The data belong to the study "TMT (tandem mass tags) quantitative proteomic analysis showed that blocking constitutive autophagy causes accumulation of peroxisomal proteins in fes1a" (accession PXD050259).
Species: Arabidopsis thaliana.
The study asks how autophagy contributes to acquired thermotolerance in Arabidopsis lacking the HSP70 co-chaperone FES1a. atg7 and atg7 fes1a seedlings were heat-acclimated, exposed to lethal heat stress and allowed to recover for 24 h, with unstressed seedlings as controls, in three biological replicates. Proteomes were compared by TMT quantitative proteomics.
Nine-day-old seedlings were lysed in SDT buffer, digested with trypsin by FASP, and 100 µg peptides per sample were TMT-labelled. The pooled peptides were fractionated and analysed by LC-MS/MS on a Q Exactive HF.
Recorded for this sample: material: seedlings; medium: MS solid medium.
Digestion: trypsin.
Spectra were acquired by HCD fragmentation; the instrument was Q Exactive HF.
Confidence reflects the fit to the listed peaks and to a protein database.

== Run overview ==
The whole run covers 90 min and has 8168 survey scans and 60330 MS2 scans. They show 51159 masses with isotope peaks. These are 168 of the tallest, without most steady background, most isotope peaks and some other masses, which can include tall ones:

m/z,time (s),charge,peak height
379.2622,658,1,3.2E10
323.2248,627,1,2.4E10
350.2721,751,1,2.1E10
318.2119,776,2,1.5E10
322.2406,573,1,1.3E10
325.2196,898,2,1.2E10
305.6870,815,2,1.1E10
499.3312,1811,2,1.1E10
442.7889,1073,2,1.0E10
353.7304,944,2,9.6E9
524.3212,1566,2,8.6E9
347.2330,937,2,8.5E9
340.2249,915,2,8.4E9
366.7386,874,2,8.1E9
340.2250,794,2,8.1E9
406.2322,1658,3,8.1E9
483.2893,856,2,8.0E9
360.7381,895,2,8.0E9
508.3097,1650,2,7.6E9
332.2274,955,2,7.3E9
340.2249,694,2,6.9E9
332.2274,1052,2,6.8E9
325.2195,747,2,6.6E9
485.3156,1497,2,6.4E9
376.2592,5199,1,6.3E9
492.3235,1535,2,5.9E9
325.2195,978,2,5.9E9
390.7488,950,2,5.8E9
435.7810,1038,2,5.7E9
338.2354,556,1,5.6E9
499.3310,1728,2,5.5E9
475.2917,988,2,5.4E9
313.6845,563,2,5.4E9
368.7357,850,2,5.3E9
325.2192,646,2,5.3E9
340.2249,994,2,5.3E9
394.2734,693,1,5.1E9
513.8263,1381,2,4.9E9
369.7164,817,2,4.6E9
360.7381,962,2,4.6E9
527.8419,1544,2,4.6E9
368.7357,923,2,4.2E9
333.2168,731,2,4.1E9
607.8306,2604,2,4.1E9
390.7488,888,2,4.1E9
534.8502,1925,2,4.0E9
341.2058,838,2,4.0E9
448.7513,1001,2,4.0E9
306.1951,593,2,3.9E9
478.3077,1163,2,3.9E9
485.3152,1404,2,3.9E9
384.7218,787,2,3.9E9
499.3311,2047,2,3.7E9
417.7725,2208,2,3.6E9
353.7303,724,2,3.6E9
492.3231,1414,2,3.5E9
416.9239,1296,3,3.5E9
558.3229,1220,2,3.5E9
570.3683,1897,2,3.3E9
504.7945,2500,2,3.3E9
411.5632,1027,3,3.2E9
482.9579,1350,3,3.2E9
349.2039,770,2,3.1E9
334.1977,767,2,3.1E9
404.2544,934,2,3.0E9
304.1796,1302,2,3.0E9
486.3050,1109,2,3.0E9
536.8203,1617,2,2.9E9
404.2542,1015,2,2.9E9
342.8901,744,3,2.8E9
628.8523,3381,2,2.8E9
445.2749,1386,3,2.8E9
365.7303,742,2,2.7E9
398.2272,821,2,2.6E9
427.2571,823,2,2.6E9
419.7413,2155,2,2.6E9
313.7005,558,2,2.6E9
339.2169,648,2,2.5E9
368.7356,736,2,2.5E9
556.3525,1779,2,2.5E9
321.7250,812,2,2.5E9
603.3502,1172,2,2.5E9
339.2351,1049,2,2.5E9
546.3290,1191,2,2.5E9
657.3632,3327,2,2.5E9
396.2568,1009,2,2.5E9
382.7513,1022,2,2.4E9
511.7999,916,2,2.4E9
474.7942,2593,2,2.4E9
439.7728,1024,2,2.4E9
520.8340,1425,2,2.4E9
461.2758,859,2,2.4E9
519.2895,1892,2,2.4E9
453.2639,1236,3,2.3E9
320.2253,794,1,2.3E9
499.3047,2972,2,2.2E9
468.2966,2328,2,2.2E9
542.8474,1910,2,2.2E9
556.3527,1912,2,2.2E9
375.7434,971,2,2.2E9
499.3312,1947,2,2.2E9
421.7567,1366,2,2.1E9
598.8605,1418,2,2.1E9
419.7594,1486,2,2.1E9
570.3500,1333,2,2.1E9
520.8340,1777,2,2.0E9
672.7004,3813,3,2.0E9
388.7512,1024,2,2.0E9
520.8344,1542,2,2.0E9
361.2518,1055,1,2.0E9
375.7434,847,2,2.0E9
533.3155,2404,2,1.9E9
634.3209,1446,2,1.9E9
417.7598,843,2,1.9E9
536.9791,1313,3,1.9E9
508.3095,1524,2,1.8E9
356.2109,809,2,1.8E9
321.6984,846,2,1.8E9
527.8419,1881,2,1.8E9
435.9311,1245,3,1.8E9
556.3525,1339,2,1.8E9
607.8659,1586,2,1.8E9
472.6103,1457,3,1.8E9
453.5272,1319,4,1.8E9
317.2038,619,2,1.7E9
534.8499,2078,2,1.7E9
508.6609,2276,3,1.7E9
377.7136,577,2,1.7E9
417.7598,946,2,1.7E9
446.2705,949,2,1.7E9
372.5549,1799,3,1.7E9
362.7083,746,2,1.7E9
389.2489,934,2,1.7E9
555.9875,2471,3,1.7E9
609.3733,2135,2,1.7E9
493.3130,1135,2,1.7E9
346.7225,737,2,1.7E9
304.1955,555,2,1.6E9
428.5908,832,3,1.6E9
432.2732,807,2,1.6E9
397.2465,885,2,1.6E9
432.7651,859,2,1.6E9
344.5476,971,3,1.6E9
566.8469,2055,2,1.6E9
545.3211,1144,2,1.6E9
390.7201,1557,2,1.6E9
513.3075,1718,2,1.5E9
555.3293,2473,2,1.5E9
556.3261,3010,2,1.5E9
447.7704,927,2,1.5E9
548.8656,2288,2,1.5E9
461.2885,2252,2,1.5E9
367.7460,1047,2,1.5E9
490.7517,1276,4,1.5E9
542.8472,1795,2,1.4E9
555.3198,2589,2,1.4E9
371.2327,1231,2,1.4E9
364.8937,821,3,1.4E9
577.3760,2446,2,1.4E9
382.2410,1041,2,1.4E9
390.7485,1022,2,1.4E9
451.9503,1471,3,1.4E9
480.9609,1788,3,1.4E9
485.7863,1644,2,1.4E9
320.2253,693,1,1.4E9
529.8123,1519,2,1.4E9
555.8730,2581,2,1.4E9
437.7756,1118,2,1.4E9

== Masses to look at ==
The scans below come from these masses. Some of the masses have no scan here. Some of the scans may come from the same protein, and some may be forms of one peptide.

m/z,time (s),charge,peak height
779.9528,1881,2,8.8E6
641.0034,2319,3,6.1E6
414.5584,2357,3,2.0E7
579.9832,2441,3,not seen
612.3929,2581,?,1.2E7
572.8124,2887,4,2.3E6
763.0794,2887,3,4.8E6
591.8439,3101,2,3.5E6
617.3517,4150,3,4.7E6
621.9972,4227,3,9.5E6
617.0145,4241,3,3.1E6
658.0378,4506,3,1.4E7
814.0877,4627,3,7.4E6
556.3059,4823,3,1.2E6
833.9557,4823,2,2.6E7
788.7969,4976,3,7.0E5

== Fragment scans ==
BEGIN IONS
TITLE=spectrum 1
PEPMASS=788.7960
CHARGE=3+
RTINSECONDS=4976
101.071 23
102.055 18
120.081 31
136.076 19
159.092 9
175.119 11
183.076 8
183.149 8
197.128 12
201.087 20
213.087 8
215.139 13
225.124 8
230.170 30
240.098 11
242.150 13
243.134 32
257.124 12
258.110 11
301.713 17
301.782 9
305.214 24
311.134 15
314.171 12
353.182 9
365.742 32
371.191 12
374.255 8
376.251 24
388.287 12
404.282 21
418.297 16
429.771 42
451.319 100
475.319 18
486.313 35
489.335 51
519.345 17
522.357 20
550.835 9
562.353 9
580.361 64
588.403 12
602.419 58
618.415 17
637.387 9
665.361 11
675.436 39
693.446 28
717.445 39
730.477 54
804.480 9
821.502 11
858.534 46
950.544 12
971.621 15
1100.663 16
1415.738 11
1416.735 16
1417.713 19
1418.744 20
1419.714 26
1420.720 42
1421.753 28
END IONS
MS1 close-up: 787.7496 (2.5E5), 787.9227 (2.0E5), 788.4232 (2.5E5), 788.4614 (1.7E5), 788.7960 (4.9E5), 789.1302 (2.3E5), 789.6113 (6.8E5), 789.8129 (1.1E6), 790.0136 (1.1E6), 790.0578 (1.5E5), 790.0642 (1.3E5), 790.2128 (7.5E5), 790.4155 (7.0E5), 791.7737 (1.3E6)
Peak labels: 451.319 y1 | 580.361 y2 | 602.419 b3 | 730.477 b4 | 489.335 b2 | 858.534 b5 | 675.436 y3-H2O | 693.446 y3 | 305.214 intact tag | 376.251 b1 | 101.071 Q immonium | 102.055 E immonium | 1100.663 b7 | 971.621 b6 | 950.544 y5 | 371.191 internal-QLE | 314.171 internal-LEA | 821.502 y4 | 804.480 y4-NH3 | 562.353 y2-H2O | 353.182 internal-QLE-H2O
Match: (tmtpro)-ALLQQLEAELEQLEK(tmtpro) as its M+1 isotope - 0.99

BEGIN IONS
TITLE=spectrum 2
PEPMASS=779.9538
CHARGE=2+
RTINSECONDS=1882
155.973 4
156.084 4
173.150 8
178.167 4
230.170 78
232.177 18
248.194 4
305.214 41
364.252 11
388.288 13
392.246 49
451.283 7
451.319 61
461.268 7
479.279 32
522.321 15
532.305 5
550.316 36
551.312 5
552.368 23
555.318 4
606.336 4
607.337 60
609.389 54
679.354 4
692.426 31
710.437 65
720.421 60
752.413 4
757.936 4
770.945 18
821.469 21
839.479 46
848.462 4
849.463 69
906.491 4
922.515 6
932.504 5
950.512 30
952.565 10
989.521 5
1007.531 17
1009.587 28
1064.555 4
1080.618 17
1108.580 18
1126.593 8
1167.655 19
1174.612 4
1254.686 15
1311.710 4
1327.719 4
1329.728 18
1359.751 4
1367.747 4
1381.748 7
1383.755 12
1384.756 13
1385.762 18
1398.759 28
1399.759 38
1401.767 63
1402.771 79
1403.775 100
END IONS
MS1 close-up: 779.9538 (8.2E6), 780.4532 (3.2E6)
Peak labels: 849.463 b6 | 710.437 y4 | 451.319 y1 | 607.337 b4 | 720.421 b5 | 609.389 y3 | 392.246 b1 | 839.479 y5 | 305.214 intact tag | 550.316 b3 | 479.279 b2 | 692.426 y4-H2O | 950.512 b7 | 1009.587 y7 | 552.368 y2 | 821.469 y5-H2O | 1167.655 y9 | 770.945 parent-H2O 2+ | 1108.580 b9 | 1080.618 y8 | 1007.531 b8 | 522.321 a3 | 364.252 a1 | 952.565 y6 | 461.268 b2-H2O | 451.283 a2 | 922.515 a7 | 532.305 b3-H2O | 932.504 b7-H2O | 989.521 b8-H2O
Match: (tmtpro)-SSAGIETGTK(tmtpro) - 0.99

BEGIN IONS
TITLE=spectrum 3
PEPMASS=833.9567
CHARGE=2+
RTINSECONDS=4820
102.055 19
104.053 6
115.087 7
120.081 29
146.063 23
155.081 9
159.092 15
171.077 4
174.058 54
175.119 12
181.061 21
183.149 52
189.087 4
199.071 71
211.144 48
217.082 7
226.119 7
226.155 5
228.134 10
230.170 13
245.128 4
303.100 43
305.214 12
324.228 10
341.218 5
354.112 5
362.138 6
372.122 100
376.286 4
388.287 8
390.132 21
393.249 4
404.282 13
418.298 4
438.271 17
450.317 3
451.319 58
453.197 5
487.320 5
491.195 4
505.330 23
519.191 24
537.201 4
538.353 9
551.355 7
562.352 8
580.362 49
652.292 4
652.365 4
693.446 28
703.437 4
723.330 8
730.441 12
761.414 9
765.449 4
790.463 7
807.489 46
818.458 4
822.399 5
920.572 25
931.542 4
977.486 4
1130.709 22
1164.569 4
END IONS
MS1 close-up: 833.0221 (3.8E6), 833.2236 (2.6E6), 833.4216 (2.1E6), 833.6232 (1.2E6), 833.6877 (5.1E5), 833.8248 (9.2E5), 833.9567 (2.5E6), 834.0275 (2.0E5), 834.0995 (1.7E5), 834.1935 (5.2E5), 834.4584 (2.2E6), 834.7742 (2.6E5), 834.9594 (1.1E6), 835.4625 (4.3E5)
Peak labels: 372.122 b3-H2O | 199.071 internal-ES-H2O | 451.319 y1 | 174.058 b1 | 183.149 internal-PI-CO | 580.362 y2 | 211.144 internal-PI | 807.489 y4 | 303.100 b2 | 120.081 F immonium | 693.446 y3 | 920.572 y5 | 519.191 b4-H2O | 146.063 a1 | 1130.709 y7 | 390.132 b3 | 102.055 E immonium | 438.271 internal-PIIN | 305.214 intact tag | 228.134 internal-IN | 324.228 internal-PII | 562.352 y2-H2O | 790.463 y4-NH3 | 217.082 internal-ES | 551.355 internal-PIINL | 104.053 M immonium | 362.138 a3 | 341.218 internal-IIN | 189.087 internal-ES-CO | 537.201 b4 | 245.128 internal-FP
Match: (ac)-MESFPIINLEK(tmtpro) - 0.99

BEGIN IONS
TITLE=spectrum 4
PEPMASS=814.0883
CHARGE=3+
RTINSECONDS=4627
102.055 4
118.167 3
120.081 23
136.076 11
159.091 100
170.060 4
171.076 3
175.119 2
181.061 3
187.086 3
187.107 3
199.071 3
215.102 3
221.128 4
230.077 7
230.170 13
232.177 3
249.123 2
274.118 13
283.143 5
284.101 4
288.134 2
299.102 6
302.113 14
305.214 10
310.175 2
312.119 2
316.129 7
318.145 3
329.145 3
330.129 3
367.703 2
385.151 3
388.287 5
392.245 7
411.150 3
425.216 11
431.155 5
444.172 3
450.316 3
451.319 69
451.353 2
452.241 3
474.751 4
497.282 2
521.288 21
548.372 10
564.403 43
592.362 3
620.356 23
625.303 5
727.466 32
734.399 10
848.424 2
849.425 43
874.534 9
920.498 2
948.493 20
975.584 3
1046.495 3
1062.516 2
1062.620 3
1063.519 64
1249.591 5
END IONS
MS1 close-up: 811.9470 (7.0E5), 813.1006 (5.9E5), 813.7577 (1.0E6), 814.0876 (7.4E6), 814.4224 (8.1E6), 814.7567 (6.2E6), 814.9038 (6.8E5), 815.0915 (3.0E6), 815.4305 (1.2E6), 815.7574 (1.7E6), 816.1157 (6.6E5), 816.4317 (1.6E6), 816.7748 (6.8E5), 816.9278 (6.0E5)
Peak labels: 159.091 W immonium | 451.319 y1 | 1063.519 b7 | 849.425 b5 | 564.403 y2 | 727.466 y3 | 620.356 b3 | 120.081 F immonium | 521.288 b2 | 948.493 b6 | 302.113 internal-DW | 274.118 internal-DW-CO | 136.076 Y immonium | 734.399 b4 | 305.214 intact tag | 874.534 y4 | 316.129 internal-WE | 230.077 internal-ND | 392.245 b1 | 1249.591 b8 | 431.155 internal-DWE | 221.128 internal-TF-CO | 102.055 E immonium | 1062.620 y6 | 329.145 internal-VND | 444.172 internal-NDVD | 215.102 internal-DV | 330.129 internal-DVD | 1046.495 b7-NH3 | 592.362 a3 | 187.107 internal-DV-CO | 975.584 y5 | 249.123 internal-TF | 288.134 internal-WE-CO | 920.498 a6
Match: (tmtpro)-SEVNDVDWESTFYLK(tmtpro) - 0.99

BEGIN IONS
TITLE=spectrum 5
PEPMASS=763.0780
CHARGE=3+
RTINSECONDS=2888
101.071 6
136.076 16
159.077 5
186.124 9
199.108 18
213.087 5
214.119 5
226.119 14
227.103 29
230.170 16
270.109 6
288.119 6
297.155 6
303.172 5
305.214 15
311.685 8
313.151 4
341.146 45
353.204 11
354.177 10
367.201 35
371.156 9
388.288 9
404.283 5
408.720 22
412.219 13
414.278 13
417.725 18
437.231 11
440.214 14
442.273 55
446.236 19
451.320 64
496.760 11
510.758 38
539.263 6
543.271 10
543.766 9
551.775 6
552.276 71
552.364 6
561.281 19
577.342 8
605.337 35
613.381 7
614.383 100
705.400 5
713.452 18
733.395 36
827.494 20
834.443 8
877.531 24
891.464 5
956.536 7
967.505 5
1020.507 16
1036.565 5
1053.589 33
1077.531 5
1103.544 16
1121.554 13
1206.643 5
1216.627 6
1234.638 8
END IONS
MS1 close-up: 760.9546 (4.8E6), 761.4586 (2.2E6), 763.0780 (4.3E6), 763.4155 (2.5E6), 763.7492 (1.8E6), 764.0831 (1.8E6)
Peak labels: 614.383 y2 | 552.276 b7-H2O 2+ | 451.320 y1 | 442.273 b1 | 341.146 internal-PEN | 510.758 b6 2+ | 733.395 b3 | 605.337 b2 | 367.201 b3 2+ | 1053.589 y6 | 227.103 internal-PE | 408.720 b4-H2O 2+ | 827.494 y4 | 561.281 b7 2+ | 446.236 b5 2+ | 713.452 y3 | 417.725 b4 2+ | 199.108 internal-PE-CO | 1103.544 b7-H2O | 1020.507 b6 | 136.076 Y immonium | 305.214 intact tag | 440.214 internal-PENV | 1121.554 b7 | 414.278 a1 | 437.231 b5-H2O 2+ | 186.124 internal-NV-CO | 1234.638 b8 | 834.443 b4 | 577.342 a2 | 956.536 y5 | 101.071 Q immonium | 288.119 internal-TGE | 270.109 internal-TGE-H2O | 1216.627 b8-H2O | 1206.643 a8 | 214.119 internal-NV | 303.172 b2 2+ | 891.464 b5 | 159.077 internal-TG | 705.400 a3 | 1036.565 y6-NH3
Match: (tmtpro)-HYQTGETLPENVYK(tmtpro) - 0.99

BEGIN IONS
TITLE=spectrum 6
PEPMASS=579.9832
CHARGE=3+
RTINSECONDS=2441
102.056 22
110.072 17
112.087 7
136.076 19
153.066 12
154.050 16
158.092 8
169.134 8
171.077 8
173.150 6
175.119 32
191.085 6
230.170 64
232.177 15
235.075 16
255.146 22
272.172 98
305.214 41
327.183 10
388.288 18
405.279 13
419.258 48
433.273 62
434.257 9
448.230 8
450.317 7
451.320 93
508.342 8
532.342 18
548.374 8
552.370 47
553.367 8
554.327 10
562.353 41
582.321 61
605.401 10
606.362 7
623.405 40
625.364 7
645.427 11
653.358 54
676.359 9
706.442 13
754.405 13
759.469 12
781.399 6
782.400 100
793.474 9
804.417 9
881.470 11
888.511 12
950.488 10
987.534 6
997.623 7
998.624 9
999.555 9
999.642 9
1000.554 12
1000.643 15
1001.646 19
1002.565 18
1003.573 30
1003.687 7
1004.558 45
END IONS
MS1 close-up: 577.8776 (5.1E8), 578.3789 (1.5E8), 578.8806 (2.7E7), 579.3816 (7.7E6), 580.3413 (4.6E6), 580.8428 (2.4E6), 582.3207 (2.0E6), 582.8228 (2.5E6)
Peak labels: 782.400 b4 | 451.320 y1 | 582.321 b2 | 653.358 b3 | 419.258 b1 | 552.370 y2 | 305.214 intact tag | 623.405 y3 | 102.056 E immonium | 136.076 Y immonium | 754.405 a4 | 706.442 y4-CH4SO | 881.470 b5 | 950.488 b6-H2O | 554.327 a2 | 793.474 y5-CH4SO | 625.364 a3
Match: (tmtpro)-NYAEVSM(ox)ATK(tmtpro) - 0.99

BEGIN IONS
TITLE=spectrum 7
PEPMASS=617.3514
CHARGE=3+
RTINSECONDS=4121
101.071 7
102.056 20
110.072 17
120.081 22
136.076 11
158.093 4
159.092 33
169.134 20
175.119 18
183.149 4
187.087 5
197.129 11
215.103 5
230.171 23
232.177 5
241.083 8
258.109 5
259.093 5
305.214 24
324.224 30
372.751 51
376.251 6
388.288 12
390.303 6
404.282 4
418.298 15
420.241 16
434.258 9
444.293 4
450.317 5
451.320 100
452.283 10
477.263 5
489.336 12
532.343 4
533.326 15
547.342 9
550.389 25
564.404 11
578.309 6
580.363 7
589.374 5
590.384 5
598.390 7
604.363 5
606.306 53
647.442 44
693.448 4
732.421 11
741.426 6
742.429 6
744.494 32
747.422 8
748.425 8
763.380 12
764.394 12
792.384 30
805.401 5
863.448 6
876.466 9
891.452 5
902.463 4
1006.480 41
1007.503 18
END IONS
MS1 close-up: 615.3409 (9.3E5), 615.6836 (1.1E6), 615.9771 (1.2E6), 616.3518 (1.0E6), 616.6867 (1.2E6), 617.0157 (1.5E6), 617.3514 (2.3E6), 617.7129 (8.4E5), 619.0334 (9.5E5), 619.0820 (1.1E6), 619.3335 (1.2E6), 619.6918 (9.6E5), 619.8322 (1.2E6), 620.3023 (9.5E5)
Peak labels: 451.320 y1 | 606.306 b3 | 372.751 y4 2+ | 647.442 y3 | 1006.480 b6 | 159.092 W immonium | 744.494 y4 | 792.384 b4 | 324.224 y3 2+ | 550.389 y2 | 305.214 intact tag | 102.056 E immonium | 169.134 internal-VP-CO | 420.241 b1 | 764.394 a4 | 197.129 internal-VP | 578.309 a3 | 477.263 b2 | 891.452 b5 | 215.103 internal-VD
Match: (tmtpro)-DGEWVDVPPVK(tmtpro) as its M+1 isotope - 0.99

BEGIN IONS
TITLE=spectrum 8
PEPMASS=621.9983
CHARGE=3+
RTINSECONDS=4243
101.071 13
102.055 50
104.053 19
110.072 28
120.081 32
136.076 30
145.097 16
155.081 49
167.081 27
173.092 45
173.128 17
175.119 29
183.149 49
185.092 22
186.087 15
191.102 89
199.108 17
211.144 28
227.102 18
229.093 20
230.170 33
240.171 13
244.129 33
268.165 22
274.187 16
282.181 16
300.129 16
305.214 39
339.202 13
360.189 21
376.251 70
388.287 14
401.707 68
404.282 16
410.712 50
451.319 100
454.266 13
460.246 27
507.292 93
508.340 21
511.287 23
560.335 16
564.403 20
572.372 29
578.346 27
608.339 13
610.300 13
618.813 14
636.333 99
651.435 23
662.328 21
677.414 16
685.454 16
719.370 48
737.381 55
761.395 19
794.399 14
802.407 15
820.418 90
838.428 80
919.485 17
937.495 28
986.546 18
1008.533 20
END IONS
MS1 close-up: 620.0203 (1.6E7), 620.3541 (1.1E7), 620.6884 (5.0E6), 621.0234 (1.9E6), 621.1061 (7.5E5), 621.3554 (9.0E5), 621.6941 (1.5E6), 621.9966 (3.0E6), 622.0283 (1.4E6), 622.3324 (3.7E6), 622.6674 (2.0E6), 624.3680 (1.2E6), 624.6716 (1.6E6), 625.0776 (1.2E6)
Peak labels: 636.333 b3 | 507.292 b2 | 820.418 b5-H2O | 191.102 y2 | 838.428 b5 | 376.251 b1 | 737.381 b4 | 102.055 E immonium | 155.081 internal-GP | 183.149 internal-PL-CO | 719.370 b4-H2O | 173.092 y2-H2O | 305.214 intact tag | 244.129 y3-H2O | 937.495 b6 | 211.144 internal-PL | 511.287 y6-H2O | 268.165 internal-GPL | 1008.533 b7 | 229.093 internal-NN | 104.053 M immonium | 919.485 b6-H2O | 282.181 internal-PLA | 300.129 internal-ANN | 186.087 internal-AN | 608.339 a3 | 454.266 y5-H2O | 339.202 internal-GPLA
Match: (tmtpro)-AMETTVANNVGPLATA - 0.99

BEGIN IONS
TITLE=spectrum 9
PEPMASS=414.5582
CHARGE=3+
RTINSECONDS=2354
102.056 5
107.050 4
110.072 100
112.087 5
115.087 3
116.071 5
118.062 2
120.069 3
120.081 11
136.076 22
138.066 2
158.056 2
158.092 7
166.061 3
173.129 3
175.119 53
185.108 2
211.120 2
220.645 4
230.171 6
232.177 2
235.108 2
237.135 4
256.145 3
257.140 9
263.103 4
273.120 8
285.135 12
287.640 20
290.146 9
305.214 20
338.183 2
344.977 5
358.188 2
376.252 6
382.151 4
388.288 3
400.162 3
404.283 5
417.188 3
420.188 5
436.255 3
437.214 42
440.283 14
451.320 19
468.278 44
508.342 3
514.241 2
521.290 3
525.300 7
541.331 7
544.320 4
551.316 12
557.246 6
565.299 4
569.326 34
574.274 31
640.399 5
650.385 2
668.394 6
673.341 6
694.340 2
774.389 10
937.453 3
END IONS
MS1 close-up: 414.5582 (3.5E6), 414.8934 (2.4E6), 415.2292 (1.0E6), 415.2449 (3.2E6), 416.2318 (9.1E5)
Peak labels: 110.072 H immonium | 175.119 y1 | 468.278 b1 | 437.214 y3 | 569.326 b2 | 574.274 y4 | 136.076 Y immonium | 287.640 y4 2+ | 305.214 intact tag | 440.283 a1 | 285.135 internal-HF | 551.316 b2-H2O | 120.081 F immonium | 774.389 y6 | 290.146 y2 | 257.140 internal-HF-CO | 273.120 y2-NH3 | 158.092 y1-NH3 | 541.331 a2 | 673.341 y5 | 668.394 b3 | 557.246 y4-NH3 | 420.188 y3-NH3 | 640.399 a3 | 112.087 R-NH3 immonium | 237.135 internal-VH | 263.103 internal-FD | 400.162 internal-HFD | 650.385 b3-H2O | 338.183 internal-TVH | 235.108 internal-FD-CO
Match: (tmtpro)-YTVHFDR - 0.99

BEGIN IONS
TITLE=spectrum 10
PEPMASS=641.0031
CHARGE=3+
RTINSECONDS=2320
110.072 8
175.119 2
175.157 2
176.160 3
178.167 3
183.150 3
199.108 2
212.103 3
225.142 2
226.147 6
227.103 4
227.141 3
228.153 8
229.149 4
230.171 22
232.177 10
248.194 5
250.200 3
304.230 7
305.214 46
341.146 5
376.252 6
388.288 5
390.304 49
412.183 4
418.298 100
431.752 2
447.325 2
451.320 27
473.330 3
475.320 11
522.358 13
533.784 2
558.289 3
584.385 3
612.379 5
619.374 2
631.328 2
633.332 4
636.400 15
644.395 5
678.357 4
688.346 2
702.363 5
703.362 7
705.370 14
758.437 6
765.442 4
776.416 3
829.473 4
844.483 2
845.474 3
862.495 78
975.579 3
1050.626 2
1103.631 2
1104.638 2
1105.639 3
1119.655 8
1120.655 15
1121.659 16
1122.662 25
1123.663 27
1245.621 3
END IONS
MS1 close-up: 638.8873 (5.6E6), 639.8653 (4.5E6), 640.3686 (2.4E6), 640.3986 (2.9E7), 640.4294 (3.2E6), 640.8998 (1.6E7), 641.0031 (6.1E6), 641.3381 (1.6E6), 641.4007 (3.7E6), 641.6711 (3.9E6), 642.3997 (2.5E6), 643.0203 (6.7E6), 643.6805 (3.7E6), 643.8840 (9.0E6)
Peak labels: 305.214 intact tag | 475.320 b2 | 110.072 H immonium | 376.252 b1 | 612.379 b3 | 678.357 y6-CH4SO | 584.385 a3 | 1245.621 y11-CH4SO | 533.784 b7 2+ | 175.119 y1 | 447.325 a2
Match: (tmtpro)-AVHPNENLYISGM(ox)R - 0.60 or (tmtpro)-LDC(cam)SYNDLNAK(tmtpro) - 0.05
Different peptides fit this precursor.

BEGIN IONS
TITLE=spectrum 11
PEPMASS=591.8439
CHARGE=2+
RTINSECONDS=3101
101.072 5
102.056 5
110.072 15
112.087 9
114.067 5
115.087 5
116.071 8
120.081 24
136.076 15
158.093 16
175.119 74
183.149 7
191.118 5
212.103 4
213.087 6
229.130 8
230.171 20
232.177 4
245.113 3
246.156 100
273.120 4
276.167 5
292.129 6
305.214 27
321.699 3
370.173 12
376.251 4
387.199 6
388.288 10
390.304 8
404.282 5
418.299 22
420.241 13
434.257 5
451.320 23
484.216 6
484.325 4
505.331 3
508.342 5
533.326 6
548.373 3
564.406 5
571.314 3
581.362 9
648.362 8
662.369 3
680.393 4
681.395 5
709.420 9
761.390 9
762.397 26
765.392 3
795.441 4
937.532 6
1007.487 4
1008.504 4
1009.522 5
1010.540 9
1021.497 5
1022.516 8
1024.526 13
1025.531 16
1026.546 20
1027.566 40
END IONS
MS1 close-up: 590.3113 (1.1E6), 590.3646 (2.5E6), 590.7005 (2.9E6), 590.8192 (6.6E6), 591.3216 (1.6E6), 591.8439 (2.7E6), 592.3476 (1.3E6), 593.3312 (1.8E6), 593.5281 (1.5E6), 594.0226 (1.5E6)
Peak labels: 246.156 y2 | 175.119 y1 | 305.214 intact tag | 418.299 b1 | 158.093 y1-NH3 | 136.076 Y immonium | 112.087 R-NH3 immonium | 581.362 b2 | 709.420 b3 | 229.130 y2-NH3 | 390.304 a1 | 937.532 b5 | 101.072 Q immonium | 765.392 y6
Match: (tmtpro)-LYQLDAR - 0.90

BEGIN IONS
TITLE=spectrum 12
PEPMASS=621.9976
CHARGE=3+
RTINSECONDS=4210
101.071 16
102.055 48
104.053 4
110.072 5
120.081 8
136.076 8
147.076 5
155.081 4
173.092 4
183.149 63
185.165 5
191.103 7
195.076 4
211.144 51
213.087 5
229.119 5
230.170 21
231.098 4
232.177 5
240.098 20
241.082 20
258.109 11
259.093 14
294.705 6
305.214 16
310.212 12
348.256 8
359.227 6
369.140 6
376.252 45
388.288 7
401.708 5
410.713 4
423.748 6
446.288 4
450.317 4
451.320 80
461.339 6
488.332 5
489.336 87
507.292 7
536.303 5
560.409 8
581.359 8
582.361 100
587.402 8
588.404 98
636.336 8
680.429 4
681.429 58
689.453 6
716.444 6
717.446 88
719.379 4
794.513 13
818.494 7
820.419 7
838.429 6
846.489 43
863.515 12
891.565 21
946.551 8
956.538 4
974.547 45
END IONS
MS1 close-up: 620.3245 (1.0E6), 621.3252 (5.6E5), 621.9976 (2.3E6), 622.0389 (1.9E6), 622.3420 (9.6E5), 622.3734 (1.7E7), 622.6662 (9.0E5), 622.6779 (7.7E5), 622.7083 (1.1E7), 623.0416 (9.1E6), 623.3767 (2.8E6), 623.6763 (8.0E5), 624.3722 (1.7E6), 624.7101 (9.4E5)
Same precursor as scan 8. Recurring here: scan 8's b1, b2, b3, b5 and y2.
Peak labels: 102.055 E immonium | 376.252 b1 | 305.214 intact tag | 348.256 a1 | 636.336 b3 | 507.292 b2 | 820.419 b5-H2O | 191.103 y2 | 838.429 b5 | 104.053 M immonium | 173.092 y2-H2O | 719.379 b4-H2O
Match: (tmtpro)-AMETTVANNVGPLATA - 0.90

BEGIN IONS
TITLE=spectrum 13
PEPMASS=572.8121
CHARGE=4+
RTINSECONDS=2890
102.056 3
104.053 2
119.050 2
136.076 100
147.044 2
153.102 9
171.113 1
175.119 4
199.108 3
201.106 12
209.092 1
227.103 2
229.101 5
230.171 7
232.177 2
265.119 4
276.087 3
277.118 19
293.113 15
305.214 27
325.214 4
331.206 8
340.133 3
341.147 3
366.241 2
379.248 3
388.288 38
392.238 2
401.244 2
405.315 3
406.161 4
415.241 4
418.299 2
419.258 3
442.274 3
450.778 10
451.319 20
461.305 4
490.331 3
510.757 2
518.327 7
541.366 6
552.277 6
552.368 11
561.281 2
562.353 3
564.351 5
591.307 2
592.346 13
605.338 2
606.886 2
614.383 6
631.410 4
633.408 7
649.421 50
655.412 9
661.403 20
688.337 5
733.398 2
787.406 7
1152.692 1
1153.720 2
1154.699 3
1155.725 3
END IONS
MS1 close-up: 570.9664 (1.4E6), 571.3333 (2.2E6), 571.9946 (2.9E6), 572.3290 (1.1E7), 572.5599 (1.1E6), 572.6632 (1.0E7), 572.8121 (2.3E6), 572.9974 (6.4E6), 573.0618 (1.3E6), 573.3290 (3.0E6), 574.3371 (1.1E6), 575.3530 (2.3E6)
Peak labels: 136.076 Y immonium | 305.214 intact tag | 451.319 y1 | 552.277 b7-H2O 2+ | 614.383 y2 | 102.056 E immonium | 442.274 b1 | 341.147 internal-PEN | 510.757 b6 2+ | 561.281 b7 2+ | 733.398 b3 | 605.338 b2
Match: (tmtpro)-HYQTGETLPENVYK(tmtpro) as its M+1 isotope - 0.75

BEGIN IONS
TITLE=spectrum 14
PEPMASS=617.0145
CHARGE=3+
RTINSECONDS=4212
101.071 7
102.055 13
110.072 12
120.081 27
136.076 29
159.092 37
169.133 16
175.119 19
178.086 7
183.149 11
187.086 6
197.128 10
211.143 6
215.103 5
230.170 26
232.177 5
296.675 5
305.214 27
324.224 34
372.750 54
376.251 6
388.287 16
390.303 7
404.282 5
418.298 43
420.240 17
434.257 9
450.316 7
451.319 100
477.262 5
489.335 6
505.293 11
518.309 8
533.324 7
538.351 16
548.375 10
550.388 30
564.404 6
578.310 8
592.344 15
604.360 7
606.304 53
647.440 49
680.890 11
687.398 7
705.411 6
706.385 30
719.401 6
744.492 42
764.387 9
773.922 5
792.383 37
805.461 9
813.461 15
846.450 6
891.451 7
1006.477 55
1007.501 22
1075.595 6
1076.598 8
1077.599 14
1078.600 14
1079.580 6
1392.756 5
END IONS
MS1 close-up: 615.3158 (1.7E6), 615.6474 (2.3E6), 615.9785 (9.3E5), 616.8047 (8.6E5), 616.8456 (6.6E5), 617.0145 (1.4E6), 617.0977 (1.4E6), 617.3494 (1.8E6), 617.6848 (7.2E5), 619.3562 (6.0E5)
Peak labels: 451.319 y1 | 1006.477 b6 | 372.750 y4 2+ | 606.304 b3 | 647.440 y3 | 744.492 y4 | 159.092 W immonium | 792.383 b4 | 324.224 y3 2+ | 550.388 y2 | 305.214 intact tag | 420.240 b1 | 169.133 internal-VP-CO | 102.055 E immonium | 197.128 internal-VP | 764.387 a4 | 578.310 a3 | 891.451 b5 | 477.262 b2 | 215.103 internal-VD
Match: (tmtpro)-DGEWVDVPPVK(tmtpro) - 0.99

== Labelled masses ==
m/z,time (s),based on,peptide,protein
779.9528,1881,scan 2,(tmtpro)-SSAGIETGTK(tmtpro),ALY1
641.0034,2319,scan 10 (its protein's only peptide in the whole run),(tmtpro)-AVHPNENLYISGM(ox)R (uncertain),"RING-type E3 ubiquitin transferase (F4IEK8), if the peptide is right (rests on one peptide)"
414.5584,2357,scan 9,(tmtpro)-YTVHFDR,ALY1
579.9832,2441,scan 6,(tmtpro)-NYAEVSM(ox)ATK(tmtpro),CYOP
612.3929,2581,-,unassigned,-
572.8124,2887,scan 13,(tmtpro)-HYQTGETLPENVYK(tmtpro) as its M+1 isotope (uncertain),"CYOP, if the peptide is right"
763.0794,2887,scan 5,(tmtpro)-HYQTGETLPENVYK(tmtpro),CYOP
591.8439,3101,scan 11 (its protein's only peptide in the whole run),(tmtpro)-LYQLDAR,At2g23540 (rests on one peptide)
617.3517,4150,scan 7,(tmtpro)-DGEWVDVPPVK(tmtpro) as its M+1 isotope,ACO4
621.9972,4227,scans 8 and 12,(tmtpro)-AMETTVANNVGPLATA,ACO4
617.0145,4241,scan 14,(tmtpro)-DGEWVDVPPVK(tmtpro),ACO4
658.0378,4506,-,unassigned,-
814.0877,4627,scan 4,(tmtpro)-SEVNDVDWESTFYLK(tmtpro),ACO4
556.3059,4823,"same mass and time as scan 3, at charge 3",(ac)-MESFPIINLEK(tmtpro),ACO4
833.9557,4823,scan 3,(ac)-MESFPIINLEK(tmtpro),ACO4
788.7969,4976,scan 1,(tmtpro)-ALLQQLEAELEQLEK(tmtpro) as its M+1 isotope,CYOP

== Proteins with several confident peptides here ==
- Scans 1, 5 and 6: 3 peptides of Probable cytosolic oligopeptidase A (CYOP, Q949P2). These scans cover residues 35-49, 285-294 and 535-548 of its 701 residues. Scan 13 may belong here too.
- Scans 2 and 9: 2 peptides of THO complex subunit 4A (ALY1, Q8L773). These scans cover residues 80-89 and 117-123 of its 244 residues.
- Scans 3, 4, 7, 8, 12 and 14: 4 peptides of 1-aminocyclopropane-1-carboxylate oxidase 4 (ACO4, Q06588). These scans cover residues 1-11, 79-93, 200-210 and 308-323 of its 323 residues.